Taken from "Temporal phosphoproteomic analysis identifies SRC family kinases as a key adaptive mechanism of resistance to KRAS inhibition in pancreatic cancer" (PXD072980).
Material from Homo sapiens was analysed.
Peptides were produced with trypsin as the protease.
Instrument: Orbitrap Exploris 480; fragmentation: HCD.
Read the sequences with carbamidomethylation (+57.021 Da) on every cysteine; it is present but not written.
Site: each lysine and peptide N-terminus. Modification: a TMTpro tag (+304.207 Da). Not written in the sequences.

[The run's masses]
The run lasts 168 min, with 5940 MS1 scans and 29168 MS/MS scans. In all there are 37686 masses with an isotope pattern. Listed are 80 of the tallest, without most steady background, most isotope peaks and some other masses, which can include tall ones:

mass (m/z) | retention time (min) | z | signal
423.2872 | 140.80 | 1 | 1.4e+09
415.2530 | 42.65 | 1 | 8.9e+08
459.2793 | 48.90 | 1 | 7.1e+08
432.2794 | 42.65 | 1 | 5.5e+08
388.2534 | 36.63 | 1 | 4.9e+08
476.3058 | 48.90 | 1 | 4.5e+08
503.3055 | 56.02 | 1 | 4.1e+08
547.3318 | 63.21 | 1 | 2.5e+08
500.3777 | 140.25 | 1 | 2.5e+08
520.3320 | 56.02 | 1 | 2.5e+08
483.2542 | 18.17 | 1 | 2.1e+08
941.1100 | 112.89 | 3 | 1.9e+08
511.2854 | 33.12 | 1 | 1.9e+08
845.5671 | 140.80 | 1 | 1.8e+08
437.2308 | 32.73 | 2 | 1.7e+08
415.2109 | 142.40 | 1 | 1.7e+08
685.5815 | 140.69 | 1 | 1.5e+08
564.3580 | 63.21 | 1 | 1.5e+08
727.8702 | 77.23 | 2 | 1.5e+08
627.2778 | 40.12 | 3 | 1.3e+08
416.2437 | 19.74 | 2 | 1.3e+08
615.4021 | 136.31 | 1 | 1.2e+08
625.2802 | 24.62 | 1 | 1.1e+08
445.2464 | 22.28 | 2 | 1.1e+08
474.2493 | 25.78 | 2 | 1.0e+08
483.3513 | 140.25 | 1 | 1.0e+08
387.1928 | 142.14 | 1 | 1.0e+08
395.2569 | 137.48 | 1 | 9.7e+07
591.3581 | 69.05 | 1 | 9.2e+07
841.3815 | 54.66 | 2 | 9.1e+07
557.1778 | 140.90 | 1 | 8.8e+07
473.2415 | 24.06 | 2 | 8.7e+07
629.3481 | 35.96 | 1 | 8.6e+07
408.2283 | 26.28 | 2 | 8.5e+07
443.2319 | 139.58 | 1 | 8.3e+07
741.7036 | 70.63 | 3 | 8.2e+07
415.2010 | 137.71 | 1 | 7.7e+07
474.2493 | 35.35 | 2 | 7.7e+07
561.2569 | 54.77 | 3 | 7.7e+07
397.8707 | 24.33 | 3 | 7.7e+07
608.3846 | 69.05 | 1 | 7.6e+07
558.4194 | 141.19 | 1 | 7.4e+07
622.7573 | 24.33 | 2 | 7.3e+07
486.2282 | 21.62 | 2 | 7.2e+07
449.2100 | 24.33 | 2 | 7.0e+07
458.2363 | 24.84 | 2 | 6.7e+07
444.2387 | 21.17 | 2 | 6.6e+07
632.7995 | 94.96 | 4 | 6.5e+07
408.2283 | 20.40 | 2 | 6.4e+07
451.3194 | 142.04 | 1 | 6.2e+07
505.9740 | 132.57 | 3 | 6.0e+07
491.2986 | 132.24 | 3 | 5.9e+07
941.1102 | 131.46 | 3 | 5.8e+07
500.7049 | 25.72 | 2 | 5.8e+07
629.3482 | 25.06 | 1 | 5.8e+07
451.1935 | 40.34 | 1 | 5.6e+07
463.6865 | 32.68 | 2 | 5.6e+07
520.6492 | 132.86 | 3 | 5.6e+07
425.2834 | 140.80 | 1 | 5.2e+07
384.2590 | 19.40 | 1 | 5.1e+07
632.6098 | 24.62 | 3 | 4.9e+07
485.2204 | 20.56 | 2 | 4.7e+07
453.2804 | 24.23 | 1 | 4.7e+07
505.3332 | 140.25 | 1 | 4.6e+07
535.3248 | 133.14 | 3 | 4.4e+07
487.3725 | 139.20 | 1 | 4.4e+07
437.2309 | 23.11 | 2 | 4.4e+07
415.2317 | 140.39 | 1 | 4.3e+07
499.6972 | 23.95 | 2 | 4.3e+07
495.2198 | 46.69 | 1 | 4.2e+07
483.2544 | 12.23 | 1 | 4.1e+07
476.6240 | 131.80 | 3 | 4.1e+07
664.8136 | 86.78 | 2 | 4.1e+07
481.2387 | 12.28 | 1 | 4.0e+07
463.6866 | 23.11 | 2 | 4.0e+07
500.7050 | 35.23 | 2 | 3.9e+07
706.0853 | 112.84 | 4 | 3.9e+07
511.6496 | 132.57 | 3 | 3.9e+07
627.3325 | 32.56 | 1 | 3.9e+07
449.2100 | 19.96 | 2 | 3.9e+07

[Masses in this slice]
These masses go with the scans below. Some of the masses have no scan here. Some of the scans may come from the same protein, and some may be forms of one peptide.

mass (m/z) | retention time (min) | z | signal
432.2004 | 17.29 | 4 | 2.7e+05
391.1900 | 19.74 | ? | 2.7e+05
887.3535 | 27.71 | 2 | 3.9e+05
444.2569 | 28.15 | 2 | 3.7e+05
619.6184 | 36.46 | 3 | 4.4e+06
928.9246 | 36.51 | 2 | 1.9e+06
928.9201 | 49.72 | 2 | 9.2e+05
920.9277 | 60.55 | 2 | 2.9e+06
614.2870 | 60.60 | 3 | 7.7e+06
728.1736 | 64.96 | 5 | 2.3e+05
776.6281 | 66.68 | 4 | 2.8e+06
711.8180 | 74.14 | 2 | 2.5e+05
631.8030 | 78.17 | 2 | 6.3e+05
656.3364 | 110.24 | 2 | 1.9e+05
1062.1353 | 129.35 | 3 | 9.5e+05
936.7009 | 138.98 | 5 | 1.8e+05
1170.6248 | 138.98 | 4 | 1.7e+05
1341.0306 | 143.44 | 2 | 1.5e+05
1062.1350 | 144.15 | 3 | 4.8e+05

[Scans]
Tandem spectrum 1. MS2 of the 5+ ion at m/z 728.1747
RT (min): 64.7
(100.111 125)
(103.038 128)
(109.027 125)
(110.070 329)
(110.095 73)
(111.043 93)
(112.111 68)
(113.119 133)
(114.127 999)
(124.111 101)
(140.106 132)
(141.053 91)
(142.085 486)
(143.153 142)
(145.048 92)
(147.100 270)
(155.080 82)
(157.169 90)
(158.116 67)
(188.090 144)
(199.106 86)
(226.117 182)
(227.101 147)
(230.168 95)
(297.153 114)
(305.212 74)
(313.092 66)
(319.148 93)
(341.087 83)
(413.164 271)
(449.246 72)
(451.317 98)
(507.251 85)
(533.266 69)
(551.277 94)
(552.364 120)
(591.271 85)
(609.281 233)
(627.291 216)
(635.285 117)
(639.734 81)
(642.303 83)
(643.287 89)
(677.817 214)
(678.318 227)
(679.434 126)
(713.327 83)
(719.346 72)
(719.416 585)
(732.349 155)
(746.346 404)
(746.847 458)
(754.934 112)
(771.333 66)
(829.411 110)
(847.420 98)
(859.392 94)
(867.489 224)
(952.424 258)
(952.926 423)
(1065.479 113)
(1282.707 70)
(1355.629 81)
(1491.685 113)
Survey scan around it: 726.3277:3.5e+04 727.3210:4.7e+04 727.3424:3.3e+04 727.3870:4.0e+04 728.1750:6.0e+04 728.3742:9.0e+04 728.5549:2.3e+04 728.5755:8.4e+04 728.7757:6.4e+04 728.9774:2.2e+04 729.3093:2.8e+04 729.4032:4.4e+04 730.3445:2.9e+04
Annotation: 451.317 -> y1 +K; 552.364 -> y2 +T; 719.416 -> y6++; 754.934 -> y7++ +A; 867.489 -> y10++ +PGA; 677.817 -> b8++; 1491.685 -> b9 +H; 746.346 -> b9++; 859.392 -> b11++ +PE; 952.424 -> b13++ +AD; 635.285 -> b13+++; 226.117 -> int. PGA; 297.153 -> int. PGAA; 413.164 -> int. PEAD; 110.070 -> imm H; 305.212 -> tag ion; 678.318 -> b8++ M+1; 746.847 -> b9++ M+1; 952.926 -> b13++ M+1
Peptide call: YCRPESQEHPEADPGAAPY[Phospho]LKTK
Confidence in the match: 90%

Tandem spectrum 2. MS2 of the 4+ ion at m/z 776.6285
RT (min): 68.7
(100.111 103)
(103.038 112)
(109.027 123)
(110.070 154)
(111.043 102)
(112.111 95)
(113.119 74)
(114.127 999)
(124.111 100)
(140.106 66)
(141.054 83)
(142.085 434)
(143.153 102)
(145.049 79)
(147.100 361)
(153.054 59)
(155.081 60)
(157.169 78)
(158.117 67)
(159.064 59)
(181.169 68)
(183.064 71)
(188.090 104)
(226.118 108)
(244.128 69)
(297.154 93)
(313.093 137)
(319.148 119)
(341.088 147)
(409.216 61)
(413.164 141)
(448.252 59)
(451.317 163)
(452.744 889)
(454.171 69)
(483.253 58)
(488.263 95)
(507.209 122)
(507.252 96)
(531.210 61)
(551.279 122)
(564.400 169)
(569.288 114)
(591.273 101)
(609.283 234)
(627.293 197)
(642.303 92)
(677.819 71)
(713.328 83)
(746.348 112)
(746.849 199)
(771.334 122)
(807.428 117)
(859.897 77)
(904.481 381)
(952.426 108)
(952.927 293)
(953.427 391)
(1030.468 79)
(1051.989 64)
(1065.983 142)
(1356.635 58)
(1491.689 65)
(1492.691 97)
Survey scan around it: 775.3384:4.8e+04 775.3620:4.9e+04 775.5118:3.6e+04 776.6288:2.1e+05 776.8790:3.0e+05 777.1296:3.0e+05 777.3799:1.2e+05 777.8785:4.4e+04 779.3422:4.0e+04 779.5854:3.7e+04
Relative to scan 1, this peptide measures about 533.35 Da lighter. The peaks in common include scan 1's b8++, b9, b9++, b13++ and y1. Moved by the same mass, divided by the ion's charge: scan 1's y6++ to 452.744 (y4++ here), y7++ to 488.263 (y5++ here).
Annotation: 451.317 -> y1 +K; 564.400 -> y2 +L; 807.428 -> y3 +Y[Phospho]; 904.481 -> y4 +P; 452.744 -> y4++; 488.263 -> y5++ +A; 677.819 -> b8++; 1491.689 -> b9 +H; 746.348 -> b9++; 952.426 -> b13++; 226.118 -> int. PGA; 297.154 -> int. PGAA; 413.164 -> int. PEAD; 454.171 -> int. PY[Phospho]L; 110.070 -> imm H; 746.849 -> b9++ M+1; 1492.691 -> b9 M+1
Peptide call: YCRPESQEHPEADPGAAPY[Phospho]LK
Confidence in the match: 90%

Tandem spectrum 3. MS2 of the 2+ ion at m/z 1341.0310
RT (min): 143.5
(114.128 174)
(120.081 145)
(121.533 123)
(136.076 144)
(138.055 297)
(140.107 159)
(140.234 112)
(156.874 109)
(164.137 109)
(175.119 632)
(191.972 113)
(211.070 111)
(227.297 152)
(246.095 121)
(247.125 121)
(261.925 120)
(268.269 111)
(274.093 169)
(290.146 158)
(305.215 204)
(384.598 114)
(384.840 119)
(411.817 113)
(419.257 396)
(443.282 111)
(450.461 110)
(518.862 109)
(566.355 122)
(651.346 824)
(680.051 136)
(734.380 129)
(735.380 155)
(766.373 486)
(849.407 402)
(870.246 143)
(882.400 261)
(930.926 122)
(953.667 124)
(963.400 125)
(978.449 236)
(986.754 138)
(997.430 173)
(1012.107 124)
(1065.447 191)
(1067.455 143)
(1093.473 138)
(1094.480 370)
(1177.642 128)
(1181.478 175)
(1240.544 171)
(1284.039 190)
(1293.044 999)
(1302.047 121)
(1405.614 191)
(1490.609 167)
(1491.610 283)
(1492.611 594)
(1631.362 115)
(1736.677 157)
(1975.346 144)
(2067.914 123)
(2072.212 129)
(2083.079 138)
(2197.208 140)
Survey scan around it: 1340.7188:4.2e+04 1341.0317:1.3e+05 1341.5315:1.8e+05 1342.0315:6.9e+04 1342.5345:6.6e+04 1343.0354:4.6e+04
Annotation: 175.119 -> y1 +R; 290.146 -> y2 +D; 651.346 -> y5 +TFL; 766.373 -> y6 +D; 419.257 -> b1 +N; 734.380 -> b3 +WE; 849.407 -> b4 +D; 978.449 -> b5 +E; 1093.473 -> b6 +D; 1240.544 -> b7 +F; 1065.447 -> y9-H3PO4; 1490.609 -> y12-H3PO4; 120.081 -> imm F; 136.076 -> imm Y; 305.215 -> tag ion; 1491.610 -> y12-H3PO4 M+1
Peptide call: NWEDEDFYDS[Phospho]DDDTFLDR
Confidence in the match: 98%

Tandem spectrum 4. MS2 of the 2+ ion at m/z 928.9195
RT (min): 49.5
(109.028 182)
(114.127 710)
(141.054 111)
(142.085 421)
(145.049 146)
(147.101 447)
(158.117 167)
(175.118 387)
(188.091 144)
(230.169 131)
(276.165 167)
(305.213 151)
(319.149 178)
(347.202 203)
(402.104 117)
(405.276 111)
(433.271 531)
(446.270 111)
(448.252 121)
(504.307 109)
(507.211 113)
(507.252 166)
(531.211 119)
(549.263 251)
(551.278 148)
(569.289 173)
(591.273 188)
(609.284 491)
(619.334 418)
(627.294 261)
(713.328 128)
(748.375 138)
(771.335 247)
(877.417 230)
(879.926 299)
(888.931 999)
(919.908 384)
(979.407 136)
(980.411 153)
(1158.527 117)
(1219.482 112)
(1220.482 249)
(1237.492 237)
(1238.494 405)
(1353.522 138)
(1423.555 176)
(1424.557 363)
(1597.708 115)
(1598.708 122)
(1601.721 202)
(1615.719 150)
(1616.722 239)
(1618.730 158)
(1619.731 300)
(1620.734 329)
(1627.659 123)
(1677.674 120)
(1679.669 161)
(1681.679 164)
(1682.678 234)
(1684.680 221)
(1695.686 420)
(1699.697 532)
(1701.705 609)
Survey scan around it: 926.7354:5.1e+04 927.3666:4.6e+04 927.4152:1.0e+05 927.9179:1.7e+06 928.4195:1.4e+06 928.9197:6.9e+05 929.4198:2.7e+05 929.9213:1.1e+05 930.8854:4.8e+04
Annotation: 175.118 -> y1 +R; 276.165 -> y2 +T; 1353.522 -> y11; 1424.557 -> y12 +A; 433.271 -> b1 +Q; 504.307 -> b2 +A; 619.334 -> b3 +D; 1618.730 -> b12-CH4SO; 405.276 -> a1; 879.926 -> prec-H3PO4++; 919.908 -> prec-H2O++; 402.104 -> int. TGY[Phospho]; 305.213 -> tag ion; 1619.731 -> b12-CH4SO M+1; 1620.734 -> b12-CH4SO M+2
Peptide call: QADSEM[Oxidation]TGY[Phospho]VVTR
Confidence in the match: 90%

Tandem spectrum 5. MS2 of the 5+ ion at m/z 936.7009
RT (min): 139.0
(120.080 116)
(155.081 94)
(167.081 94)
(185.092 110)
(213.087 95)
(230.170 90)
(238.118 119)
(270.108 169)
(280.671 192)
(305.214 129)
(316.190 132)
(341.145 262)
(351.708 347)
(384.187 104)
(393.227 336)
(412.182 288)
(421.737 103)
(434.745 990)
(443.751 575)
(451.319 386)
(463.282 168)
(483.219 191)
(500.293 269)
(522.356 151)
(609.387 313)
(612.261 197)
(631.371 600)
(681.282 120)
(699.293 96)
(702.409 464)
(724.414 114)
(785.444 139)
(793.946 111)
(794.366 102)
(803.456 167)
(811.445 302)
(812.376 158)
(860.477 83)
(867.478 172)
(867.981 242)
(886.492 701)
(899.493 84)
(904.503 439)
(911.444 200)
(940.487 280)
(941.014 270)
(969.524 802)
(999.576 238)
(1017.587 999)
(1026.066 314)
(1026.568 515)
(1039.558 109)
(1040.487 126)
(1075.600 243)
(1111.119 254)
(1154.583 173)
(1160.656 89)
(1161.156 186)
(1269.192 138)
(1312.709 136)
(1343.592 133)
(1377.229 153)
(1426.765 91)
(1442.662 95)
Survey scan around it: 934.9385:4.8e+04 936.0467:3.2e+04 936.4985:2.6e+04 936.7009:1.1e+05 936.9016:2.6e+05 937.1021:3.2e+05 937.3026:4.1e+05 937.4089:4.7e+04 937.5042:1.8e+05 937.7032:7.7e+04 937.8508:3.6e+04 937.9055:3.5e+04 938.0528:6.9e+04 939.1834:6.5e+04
Annotation: 451.319 -> y1 +K; 522.356 -> y2 +A; 609.387 -> y3 +S; 724.414 -> y4 +D; 811.445 -> y5 +S; 940.487 -> y6 +E; 1039.558 -> y7 +V; 1154.583 -> y8 +D; 793.946 -> y9++ +K; 867.478 -> y10++ +F; 941.014 -> y11++ +F; 969.524 -> y12++ +G; 1026.066 -> y13++ +I; 1075.600 -> y14++ +V; 1111.119 -> y15++ +A; 1160.656 -> y16++ +V; 463.282 -> b2 +TG; 631.371 -> b4 +PA; 702.409 -> b5 +A; 803.456 -> b6 +T; 904.503 -> b7 +T; 1017.587 -> b8 +L; 785.444 -> b6-H2O; 886.492 -> b7-H2O; 999.576 -> b8-H2O; 155.081 -> int. GP; 185.092 -> int. PD-CO; 213.087 -> int. PD; 270.108 -> int. PDG; 341.145 -> int. PDGA; 412.182 -> int. PDGAA; 483.219 -> int. PDGAAA; 120.080 -> imm F; 305.214 -> tag ion; 867.981 -> y10++ M+1; 1026.568 -> y13++ M+1; 1161.156 -> y16++ M+1
Peptide call: TGPAATTLPDGAAAESLVESSEVAVIGFFKDVESDSAK
Confidence in the match: 99%

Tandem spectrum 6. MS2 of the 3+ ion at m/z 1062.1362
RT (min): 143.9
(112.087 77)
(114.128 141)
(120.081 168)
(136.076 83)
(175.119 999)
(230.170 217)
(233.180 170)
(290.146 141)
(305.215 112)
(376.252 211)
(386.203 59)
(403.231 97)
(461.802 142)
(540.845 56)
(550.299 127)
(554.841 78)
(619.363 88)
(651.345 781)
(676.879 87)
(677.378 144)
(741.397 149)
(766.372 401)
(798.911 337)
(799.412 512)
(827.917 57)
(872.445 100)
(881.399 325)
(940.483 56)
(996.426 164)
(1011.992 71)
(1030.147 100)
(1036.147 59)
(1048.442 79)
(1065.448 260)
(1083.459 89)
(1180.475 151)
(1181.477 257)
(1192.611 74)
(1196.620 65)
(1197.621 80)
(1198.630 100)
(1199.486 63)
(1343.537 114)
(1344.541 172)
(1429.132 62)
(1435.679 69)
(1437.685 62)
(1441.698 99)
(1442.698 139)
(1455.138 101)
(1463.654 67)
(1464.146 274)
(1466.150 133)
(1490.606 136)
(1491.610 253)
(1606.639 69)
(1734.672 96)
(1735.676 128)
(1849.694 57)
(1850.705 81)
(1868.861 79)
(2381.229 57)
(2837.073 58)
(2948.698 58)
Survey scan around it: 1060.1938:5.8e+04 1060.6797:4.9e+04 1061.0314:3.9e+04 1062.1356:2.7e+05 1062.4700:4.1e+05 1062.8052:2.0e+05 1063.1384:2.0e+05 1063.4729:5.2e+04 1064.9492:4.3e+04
Against scan 3, the neutral mass is about 503.34 Da heavier. Recurring here: that scan's y1, y2, y5 and y6.
Annotation: 175.119 -> y1 +R; 290.146 -> y2 +D; 403.231 -> y3 +L; 550.299 -> y4 +F; 651.345 -> y5 +T; 766.372 -> y6 +D; 881.399 -> y7 +D; 996.426 -> y8 +D; 376.252 -> b1 +A; 461.802 -> b3++ +KN; 554.841 -> b4++ +W; 619.363 -> b5++ +E; 676.879 -> b6++ +D; 741.397 -> b7++ +E; 798.911 -> b8++ +D; 872.445 -> b9++ +F; 386.203 -> y3-NH3; 1065.448 -> y9-H3PO4; 1180.475 -> y10-H3PO4; 1343.537 -> y11-H3PO4; 1490.606 -> y12-H3PO4; 1734.672 -> y14-H3PO4; 1849.694 -> y15-H3PO4; 112.087 -> imm R-NH3; 120.081 -> imm F; 136.076 -> imm Y; 305.215 -> tag ion; 677.378 -> b6++ M+1; 799.412 -> b8++ M+1; 1344.541 -> y11-H3PO4 M+1; 1735.676 -> y14-H3PO4 M+1; 1850.705 -> y15-H3PO4 M+1
Peptide call: AKNWEDEDFYDS[Phospho]DDDTFLDR
Confidence in the match: 99%

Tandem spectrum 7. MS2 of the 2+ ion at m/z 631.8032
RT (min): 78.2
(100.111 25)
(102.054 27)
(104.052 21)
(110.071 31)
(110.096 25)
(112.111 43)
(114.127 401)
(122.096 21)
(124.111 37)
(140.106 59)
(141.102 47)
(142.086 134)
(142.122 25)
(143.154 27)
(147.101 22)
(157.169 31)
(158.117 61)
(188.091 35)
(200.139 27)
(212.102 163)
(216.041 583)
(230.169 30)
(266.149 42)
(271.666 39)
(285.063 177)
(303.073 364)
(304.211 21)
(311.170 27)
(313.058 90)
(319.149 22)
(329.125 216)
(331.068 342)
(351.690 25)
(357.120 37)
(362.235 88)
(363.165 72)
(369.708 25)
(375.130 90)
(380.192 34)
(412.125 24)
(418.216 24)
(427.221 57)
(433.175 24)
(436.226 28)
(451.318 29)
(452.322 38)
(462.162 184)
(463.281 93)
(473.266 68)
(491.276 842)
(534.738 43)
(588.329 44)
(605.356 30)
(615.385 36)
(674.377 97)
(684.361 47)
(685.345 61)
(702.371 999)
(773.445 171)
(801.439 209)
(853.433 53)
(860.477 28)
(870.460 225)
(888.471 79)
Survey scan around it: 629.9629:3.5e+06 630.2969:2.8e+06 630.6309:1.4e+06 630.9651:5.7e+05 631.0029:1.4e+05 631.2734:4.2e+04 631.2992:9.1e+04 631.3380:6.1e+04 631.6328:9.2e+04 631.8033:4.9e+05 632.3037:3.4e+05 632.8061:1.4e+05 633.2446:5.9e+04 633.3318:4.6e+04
Annotation: 375.130 -> y2 +Y[Phospho]I; 462.162 -> y3 +S; 362.235 -> b1 +G; 491.276 -> b2 +E; 588.329 -> b3 +P; 702.371 -> b4 +N; 801.439 -> b5 +V; 888.471 -> b6 +S; 357.120 -> y2-H2O; 473.266 -> b2-H2O; 684.361 -> b4-H2O; 685.345 -> b4-NH3; 870.460 -> b6-H2O; 463.281 -> a2; 674.377 -> a4; 773.445 -> a5; 860.477 -> a6; 212.102 -> int. PN; 303.073 -> int. SY[Phospho]-CO; 311.170 -> int. PNV; 313.058 -> int. SY[Phospho]-H2O; 331.068 -> int. SY[Phospho]; 102.054 -> imm E; 216.041 -> imm Y(ph)
Peptide call: GEPNVSY[Phospho]I
Confidence in the match: 99%

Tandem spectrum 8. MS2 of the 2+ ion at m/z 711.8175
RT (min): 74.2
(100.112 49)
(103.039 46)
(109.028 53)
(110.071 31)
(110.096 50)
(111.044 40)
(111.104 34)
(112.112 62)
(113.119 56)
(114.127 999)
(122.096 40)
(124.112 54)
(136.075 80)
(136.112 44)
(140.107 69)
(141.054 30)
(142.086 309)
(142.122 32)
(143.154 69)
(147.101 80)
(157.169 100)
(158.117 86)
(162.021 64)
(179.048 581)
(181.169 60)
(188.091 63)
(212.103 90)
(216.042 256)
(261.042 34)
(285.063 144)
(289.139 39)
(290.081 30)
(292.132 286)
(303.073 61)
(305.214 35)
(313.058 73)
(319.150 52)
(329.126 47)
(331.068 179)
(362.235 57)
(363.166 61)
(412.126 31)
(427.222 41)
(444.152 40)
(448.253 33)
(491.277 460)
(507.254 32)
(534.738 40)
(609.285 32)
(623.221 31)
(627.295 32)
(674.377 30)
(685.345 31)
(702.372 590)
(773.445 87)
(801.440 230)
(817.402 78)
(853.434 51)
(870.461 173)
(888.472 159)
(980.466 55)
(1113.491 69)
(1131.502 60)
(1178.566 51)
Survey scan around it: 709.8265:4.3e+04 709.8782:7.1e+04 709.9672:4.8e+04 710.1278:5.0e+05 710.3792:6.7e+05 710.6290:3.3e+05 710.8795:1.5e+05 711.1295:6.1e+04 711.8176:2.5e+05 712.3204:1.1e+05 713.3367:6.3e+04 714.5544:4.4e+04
Against scan 7, this peptide measures about 160.03 Da heavier. Recurring here: that scan's b1, b2, b4, b5 and b6.
Annotation: 179.048 -> y1 +C; 292.132 -> y2 +I; 362.235 -> b1 +G; 491.277 -> b2 +E; 702.372 -> b4 +PN; 801.440 -> b5 +V; 888.472 -> b6 +S; 1131.502 -> b7 +Y[Phospho]; 685.345 -> b4-NH3; 870.461 -> b6-H2O; 1113.491 -> b7-H2O; 674.377 -> a4; 773.445 -> a5; 444.152 -> int. SY[Phospho]I; 136.075 -> imm Y; 216.042 -> imm Y(ph); 305.214 -> tag ion
Peptide call: GEPNVSY[Phospho]IC
Confidence in the match: 99%

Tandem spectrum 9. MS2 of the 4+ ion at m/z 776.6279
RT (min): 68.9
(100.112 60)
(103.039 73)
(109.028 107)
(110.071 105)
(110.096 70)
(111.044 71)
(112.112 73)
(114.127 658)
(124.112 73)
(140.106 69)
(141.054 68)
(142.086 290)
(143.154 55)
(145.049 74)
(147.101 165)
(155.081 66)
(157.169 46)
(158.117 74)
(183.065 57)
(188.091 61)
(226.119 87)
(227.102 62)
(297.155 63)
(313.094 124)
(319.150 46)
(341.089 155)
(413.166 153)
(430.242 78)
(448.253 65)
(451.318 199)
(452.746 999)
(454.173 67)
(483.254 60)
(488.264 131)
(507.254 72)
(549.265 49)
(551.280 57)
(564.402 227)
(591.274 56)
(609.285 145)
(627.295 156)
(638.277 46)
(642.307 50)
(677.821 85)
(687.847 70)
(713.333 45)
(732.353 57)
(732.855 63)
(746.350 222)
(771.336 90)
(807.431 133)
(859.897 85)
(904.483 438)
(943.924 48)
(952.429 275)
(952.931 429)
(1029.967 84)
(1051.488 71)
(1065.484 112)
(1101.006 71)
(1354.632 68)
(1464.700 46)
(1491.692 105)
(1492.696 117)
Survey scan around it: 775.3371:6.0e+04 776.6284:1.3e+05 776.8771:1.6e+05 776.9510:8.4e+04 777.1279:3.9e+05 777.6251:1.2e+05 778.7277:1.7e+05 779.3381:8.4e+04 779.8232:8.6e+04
Same precursor as scan 2 and at about the same time. The peaks in common include scan 2's b9++, b13++, y1, y2, y3, y4, y4++ and y5++.
Annotation: 451.318 -> y1 +K; 564.402 -> y2 +L; 807.431 -> y3 +Y[Phospho]; 904.483 -> y4 +P; 452.746 -> y4++; 488.264 -> y5++ +A; 549.265 -> b6++; 1354.632 -> b8 +QE; 677.821 -> b8++; 1491.692 -> b9 +H; 746.350 -> b9++; 952.429 -> b13++; 943.924 -> b13-NH3++; 226.119 -> int. PGA; 297.155 -> int. PGAA; 413.166 -> int. PEAD; 454.173 -> int. PY[Phospho]L; 110.071 -> imm H; 952.931 -> b13++ M+1; 1492.696 -> b9 M+1
Peptide call: YCRPESQEHPEADPGAAPY[Phospho]LK
Confidence in the match: 90%

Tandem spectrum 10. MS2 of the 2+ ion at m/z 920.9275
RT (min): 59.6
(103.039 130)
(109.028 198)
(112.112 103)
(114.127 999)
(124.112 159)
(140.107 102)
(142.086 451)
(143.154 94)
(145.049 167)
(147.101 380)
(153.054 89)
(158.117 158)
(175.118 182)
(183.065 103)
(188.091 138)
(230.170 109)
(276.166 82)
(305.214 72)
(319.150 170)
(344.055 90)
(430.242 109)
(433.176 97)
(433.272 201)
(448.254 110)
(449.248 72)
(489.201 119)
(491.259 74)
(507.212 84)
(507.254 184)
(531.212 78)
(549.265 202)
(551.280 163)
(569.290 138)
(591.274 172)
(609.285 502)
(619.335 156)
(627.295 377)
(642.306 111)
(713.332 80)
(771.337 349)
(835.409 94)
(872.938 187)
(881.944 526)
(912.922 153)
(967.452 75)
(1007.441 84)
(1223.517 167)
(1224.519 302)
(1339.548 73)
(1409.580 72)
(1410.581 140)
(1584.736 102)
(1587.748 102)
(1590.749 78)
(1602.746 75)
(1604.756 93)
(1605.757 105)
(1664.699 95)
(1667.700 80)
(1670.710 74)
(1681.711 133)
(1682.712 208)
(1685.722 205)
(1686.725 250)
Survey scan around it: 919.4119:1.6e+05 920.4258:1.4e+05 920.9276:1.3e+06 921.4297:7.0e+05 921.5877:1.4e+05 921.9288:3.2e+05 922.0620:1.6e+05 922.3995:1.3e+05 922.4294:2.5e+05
Relative to scan 4, this peptide measures about 15.98 Da lighter. The peaks in common include scan 4's b1, b3, y1 and y2.
Annotation: 175.118 -> y1 +R; 276.166 -> y2 +T; 433.272 -> b1 +Q; 619.335 -> b3 +AD; 835.409 -> b5 +SE; 305.214 -> tag ion
Peptide call: QADSEMTGY[Phospho]VVTR
Confidence in the match: 85%

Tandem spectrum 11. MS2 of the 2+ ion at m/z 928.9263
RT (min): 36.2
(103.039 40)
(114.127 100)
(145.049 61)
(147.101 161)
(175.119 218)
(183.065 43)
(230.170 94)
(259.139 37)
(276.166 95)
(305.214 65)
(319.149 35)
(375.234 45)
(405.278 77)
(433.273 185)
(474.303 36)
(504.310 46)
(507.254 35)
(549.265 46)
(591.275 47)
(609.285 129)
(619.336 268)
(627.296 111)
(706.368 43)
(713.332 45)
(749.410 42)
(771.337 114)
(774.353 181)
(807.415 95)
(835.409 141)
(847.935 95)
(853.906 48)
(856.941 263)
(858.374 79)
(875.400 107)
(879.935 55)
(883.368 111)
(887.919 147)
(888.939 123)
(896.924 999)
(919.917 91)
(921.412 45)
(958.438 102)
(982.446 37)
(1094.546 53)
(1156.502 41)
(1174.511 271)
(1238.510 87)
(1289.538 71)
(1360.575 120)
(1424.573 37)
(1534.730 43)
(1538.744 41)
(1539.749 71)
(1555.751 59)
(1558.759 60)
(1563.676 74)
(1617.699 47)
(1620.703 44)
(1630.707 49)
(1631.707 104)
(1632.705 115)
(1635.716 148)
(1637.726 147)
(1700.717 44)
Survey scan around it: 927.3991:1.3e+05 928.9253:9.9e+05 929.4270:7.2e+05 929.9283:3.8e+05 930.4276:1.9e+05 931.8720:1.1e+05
The same precursor as scan 4, but 13 min earlier. Recurring here: that scan's b1, b2, b3, y1, y2 and y12.
Annotation: 175.119 -> y1 +R; 276.166 -> y2 +T; 375.234 -> y3 +V; 474.303 -> y4 +V; 774.353 -> y6 +GY[Phospho]; 875.400 -> y7 +T; 1238.510 -> y10 +SEM[Oxidation]; 1424.573 -> y12 +AD; 433.273 -> b1 +Q; 504.310 -> b2 +A; 619.336 -> b3 +D; 706.368 -> b4 +S; 835.409 -> b5 +E; 982.446 -> b6 +M[Oxidation]; 259.139 -> y2-NH3; 858.374 -> y7-NH3; 958.438 -> y8-CH4SO; 1174.511 -> y10-CH4SO; 1289.538 -> y11-CH4SO; 1360.575 -> y12-CH4SO; 1563.676 -> b11-H2O; 405.278 -> a1; 807.415 -> a5; 879.935 -> prec-H3PO4++; 896.924 -> prec-CH4SO++; 919.917 -> prec-H2O++; 305.214 -> tag ion
Peptide call: QADSEM[Oxidation]TGY[Phospho]VVTR
Confidence in the match: 99%

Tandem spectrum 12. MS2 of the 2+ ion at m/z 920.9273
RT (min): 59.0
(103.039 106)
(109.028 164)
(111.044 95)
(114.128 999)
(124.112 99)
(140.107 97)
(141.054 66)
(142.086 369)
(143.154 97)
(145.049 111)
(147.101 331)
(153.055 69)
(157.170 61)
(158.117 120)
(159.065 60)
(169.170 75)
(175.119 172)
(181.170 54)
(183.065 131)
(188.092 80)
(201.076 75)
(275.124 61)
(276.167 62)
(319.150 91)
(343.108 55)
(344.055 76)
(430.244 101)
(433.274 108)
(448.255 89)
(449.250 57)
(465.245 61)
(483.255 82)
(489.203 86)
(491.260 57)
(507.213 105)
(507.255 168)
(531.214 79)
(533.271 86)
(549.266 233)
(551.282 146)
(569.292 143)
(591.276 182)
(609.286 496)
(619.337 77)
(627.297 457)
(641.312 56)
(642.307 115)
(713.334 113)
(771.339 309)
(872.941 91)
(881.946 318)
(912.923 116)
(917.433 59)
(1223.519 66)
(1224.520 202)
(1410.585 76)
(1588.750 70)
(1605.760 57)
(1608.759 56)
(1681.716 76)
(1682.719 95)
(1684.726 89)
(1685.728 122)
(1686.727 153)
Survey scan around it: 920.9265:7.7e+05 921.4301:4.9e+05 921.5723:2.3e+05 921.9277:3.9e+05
Same precursor as scan 10. Recurring here: that scan's b1, b3, y1 and y2.
Annotation: 175.119 -> y1 +R; 276.167 -> y2 +T; 433.274 -> b1 +Q; 619.337 -> b3 +AD
Peptide call: QADSEMTGY[Phospho]VVTR
Confidence in the match: 80%
Close rivals: QADS[Phospho]EMTGYVVTR [10%]
Too few site-determining ions to place the modification firmly.

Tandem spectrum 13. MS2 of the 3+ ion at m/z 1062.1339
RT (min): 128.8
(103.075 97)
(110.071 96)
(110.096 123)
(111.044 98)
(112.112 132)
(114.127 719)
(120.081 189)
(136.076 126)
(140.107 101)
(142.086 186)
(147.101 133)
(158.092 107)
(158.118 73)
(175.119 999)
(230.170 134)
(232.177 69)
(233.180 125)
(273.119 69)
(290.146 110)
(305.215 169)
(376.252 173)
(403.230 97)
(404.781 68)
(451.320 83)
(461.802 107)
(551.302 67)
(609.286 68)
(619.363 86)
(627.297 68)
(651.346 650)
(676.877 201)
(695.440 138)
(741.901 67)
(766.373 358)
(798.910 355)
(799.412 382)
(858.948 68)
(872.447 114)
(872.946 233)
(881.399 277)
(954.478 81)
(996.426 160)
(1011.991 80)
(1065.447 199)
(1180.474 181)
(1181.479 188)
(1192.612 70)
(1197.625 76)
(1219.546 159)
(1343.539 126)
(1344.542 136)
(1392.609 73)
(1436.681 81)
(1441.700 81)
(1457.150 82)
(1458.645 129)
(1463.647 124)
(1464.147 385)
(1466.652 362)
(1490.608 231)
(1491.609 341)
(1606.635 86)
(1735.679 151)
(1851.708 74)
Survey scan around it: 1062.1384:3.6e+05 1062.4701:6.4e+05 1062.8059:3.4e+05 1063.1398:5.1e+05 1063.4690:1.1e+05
The same precursor as scan 6, but 15 min earlier. Recurring here: that scan's b9++, y1, y2, y3, y5, y6, y7 and y8.
Annotation: 175.119 -> y1 +R; 290.146 -> y2 +D; 403.230 -> y3 +L; 651.346 -> y5 +TF; 766.373 -> y6 +D; 881.399 -> y7 +D; 996.426 -> y8 +D; 376.252 -> b1 +A; 404.781 -> b2++ +K; 461.802 -> b3++ +N; 619.363 -> b5++ +WE; 676.877 -> b6++ +D; 798.910 -> b8++ +ED; 872.447 -> b9++ +F; 158.092 -> y1-NH3; 273.119 -> y2-NH3; 1065.447 -> y9-H3PO4; 1180.474 -> y10-H3PO4; 1343.539 -> y11-H3PO4; 1490.608 -> y12-H3PO4; 120.081 -> imm F; 136.076 -> imm Y; 305.215 -> tag ion; 799.412 -> b8++ M+1; 872.946 -> b9++ M+1; 1181.479 -> y10-H3PO4 M+1; 1344.542 -> y11-H3PO4 M+1; 1491.609 -> y12-H3PO4 M+1
Peptide call: AKNWEDEDFYDS[Phospho]DDDTFLDR
Confidence in the match: 99%

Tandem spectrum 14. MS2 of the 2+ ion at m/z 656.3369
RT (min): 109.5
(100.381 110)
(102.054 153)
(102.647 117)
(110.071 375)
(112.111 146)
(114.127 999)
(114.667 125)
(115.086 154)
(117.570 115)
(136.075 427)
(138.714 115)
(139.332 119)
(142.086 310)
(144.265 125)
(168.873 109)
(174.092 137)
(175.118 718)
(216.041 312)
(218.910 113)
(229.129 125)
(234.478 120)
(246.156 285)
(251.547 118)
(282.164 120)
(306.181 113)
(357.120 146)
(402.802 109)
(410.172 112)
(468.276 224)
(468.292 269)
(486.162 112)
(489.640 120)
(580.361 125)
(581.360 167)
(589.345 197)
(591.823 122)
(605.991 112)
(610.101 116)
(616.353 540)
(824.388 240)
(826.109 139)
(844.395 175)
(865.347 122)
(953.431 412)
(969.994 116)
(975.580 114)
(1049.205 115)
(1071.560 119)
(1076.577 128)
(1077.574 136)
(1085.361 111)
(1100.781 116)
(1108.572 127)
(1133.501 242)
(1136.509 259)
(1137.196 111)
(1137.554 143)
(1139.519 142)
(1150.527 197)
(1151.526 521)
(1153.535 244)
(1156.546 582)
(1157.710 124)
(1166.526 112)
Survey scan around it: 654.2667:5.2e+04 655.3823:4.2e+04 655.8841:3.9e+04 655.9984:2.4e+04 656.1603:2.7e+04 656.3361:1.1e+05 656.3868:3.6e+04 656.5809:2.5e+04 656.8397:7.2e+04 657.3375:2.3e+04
Annotation: 175.118 -> y1 +R; 246.156 -> y2 +A; 844.395 -> y6; 468.276 -> b1 +Y; 581.360 -> b2 +L; 824.388 -> b3 +Y[Phospho]; 953.431 -> b4 +E; 1137.554 -> b6 +IA; 229.129 -> y2-NH3; 486.162 -> int. LY[Phospho]E; 102.054 -> imm E; 136.075 -> imm Y; 216.041 -> imm Y(ph)
Peptide call: YLY[Phospho]EIAR
Confidence in the match: 99%

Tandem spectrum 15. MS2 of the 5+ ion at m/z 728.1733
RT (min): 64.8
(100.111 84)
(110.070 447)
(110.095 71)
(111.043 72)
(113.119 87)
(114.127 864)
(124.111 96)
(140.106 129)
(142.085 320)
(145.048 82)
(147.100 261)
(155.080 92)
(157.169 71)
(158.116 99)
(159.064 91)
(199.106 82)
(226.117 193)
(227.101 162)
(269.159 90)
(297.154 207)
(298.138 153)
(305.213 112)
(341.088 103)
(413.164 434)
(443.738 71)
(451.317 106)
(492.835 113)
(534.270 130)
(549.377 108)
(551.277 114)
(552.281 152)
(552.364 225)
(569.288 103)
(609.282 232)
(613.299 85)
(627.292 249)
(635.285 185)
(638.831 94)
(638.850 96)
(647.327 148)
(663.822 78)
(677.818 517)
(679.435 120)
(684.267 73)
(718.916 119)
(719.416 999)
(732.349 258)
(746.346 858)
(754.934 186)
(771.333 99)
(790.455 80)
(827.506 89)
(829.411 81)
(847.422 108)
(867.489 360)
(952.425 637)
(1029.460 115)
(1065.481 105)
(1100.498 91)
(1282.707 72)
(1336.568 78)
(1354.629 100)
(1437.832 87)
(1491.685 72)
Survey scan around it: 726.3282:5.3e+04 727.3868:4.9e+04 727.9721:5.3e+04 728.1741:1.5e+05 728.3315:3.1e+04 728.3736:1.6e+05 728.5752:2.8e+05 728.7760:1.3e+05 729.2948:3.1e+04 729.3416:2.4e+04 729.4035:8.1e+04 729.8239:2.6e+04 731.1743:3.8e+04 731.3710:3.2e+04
The same precursor as scan 1 and at about the same time. Shared peaks include that scan's b9++, b13++, b13+++, y1, y2, y6++, y7++ and y10++.
Annotation: 451.317 -> y1 +K; 552.364 -> y2 +T; 492.835 -> y3++ +K; 549.377 -> y4++ +L; 1437.832 -> y6 +PY[Phospho]; 719.416 -> y6++; 754.934 -> y7++ +A; 790.455 -> y8++ +A; 867.489 -> y10++ +PG; 613.299 -> b7++; 1354.629 -> b8 +E; 677.818 -> b8++; 1491.685 -> b9 +H; 746.346 -> b9++; 952.425 -> b13++; 635.285 -> b13+++; 1029.460 -> b15++ +PG; 1100.498 -> b17++ +AA; 155.080 -> int. PG; 199.106 -> int. PE-CO; 226.117 -> int. PGA; 227.101 -> int. PE; 297.154 -> int. PGAA; 298.138 -> int. PEA; 341.088 -> int. PY[Phospho]; 413.164 -> int. PEAD; 110.070 -> imm H; 305.213 -> tag ion
Peptide call: YCRPESQEHPEADPGAAPY[Phospho]LKTK
Confidence in the match: 99%

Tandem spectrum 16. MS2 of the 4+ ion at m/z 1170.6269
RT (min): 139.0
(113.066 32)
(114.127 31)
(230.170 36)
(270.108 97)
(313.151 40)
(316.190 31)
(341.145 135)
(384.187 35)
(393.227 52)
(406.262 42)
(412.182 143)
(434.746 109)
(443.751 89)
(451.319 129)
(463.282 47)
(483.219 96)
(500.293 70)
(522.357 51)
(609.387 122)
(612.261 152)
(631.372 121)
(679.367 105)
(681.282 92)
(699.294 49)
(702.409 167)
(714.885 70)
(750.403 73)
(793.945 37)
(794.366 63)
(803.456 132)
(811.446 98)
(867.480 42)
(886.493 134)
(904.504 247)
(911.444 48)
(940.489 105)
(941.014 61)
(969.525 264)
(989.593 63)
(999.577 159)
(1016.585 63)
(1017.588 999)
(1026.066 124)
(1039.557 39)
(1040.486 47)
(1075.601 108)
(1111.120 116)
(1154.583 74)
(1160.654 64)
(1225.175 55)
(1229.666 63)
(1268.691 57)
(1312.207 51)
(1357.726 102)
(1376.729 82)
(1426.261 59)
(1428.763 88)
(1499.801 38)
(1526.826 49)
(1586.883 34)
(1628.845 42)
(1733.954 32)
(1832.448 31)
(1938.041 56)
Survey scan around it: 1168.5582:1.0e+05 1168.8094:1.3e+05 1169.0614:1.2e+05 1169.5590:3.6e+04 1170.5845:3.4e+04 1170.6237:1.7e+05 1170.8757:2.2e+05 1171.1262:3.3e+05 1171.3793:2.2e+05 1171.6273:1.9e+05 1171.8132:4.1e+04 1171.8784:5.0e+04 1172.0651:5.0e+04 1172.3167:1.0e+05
The same neutral mass as scan 5, at another charge and at about the same time. Recurring here: scan 5's y9++, y10++, y11++, y12++, y13++, y14++, y15++ and y16++.
Annotation: 451.319 -> y1 +K; 522.357 -> y2 +A; 609.387 -> y3 +S; 811.446 -> y5 +SD; 940.489 -> y6 +E; 1039.557 -> y7 +V; 1154.583 -> y8 +D; 1586.883 -> y9 +K; 793.945 -> y9++; 1733.954 -> y10 +F; 867.480 -> y10++; 941.014 -> y11++ +F; 1938.041 -> y12 +G; 969.525 -> y12++; 1026.066 -> y13++ +I; 1075.601 -> y14++ +V; 1111.120 -> y15++ +A; 1160.654 -> y16++ +V; 1225.175 -> y17++ +E; 1268.691 -> y18++ +S; 1312.207 -> y19++ +S; 1376.729 -> y20++ +E; 1426.261 -> y21++ +V; 406.262 -> b1 +T; 463.282 -> b2 +G; 631.372 -> b4 +PA; 702.409 -> b5 +A; 803.456 -> b6 +T; 904.504 -> b7 +T; 1017.588 -> b8 +L; 1229.666 -> b10 +PD; 1357.726 -> b12 +GA; 1428.763 -> b13 +A; 1499.801 -> b14 +A; 1628.845 -> b15 +E; 886.493 -> b7-H2O; 999.577 -> b8-H2O; 989.593 -> a8; 270.108 -> int. PDG; 341.145 -> int. PDGA; 412.182 -> int. PDGAA; 483.219 -> int. PDGAAA
Peptide call: TGPAATTLPDGAAAESLVESSEVAVIGFFKDVESDSAK
Confidence in the match: 99%

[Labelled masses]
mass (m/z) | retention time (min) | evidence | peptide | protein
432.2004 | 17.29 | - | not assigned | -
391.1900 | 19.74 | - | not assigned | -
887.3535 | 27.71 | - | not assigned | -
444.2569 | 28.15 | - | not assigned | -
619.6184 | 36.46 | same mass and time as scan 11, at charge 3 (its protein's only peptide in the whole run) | QADSEM[Oxidation]TGY[Phospho]VVTR | MAPK12 (rests on one peptide)
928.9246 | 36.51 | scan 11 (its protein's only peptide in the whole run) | QADSEM[Oxidation]TGY[Phospho]VVTR | MAPK12 (rests on one peptide)
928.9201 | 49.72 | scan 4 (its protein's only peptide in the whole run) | QADSEM[Oxidation]TGY[Phospho]VVTR | MAPK12 (rests on one peptide)
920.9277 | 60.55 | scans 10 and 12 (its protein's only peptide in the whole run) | QADSEMTGY[Phospho]VVTR | MAPK12 (rests on one peptide)
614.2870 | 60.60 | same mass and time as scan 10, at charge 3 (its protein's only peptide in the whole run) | QADSEMTGY[Phospho]VVTR | MAPK12 (rests on one peptide)
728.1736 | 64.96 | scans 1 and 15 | YCRPESQEHPEADPGAAPY[Phospho]LKTK | STAT3
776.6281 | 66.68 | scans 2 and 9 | YCRPESQEHPEADPGAAPY[Phospho]LK | STAT3
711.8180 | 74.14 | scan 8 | GEPNVSY[Phospho]IC | GSK3B (or a close relative)
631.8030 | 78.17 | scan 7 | GEPNVSY[Phospho]I | GSK3B (or a close relative)
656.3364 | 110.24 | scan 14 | YLY[Phospho]EIAR | ALB
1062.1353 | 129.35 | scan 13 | AKNWEDEDFYDS[Phospho]DDDTFLDR | SLC4A1AP
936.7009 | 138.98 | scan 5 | TGPAATTLPDGAAAESLVESSEVAVIGFFKDVESDSAK | P4HB
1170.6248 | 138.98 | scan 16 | TGPAATTLPDGAAAESLVESSEVAVIGFFKDVESDSAK | P4HB
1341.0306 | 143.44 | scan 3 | NWEDEDFYDS[Phospho]DDDTFLDR | SLC4A1AP
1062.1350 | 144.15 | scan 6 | AKNWEDEDFYDS[Phospho]DDDTFLDR | SLC4A1AP

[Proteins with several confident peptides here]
- Scans 1, 2, 9 and 15: 2 peptides of Isoform Del-701 of Signal transducer and activator of transcription 3 (STAT3, P40763-2). These scans cover residues 686-708 of its 769 residues.
- Scans 3, 6 and 13: 2 peptides of Kanadaptin (SLC4A1AP, Q9BWU0). These scans cover residues 401-420 of its 742 residues.
- Scans 7 and 8: 2 peptides of Glycogen synthase kinase-3 beta (GSK3B, P49841). These scans cover residues 210-218 of its 420 residues. Each could also come from a close relative.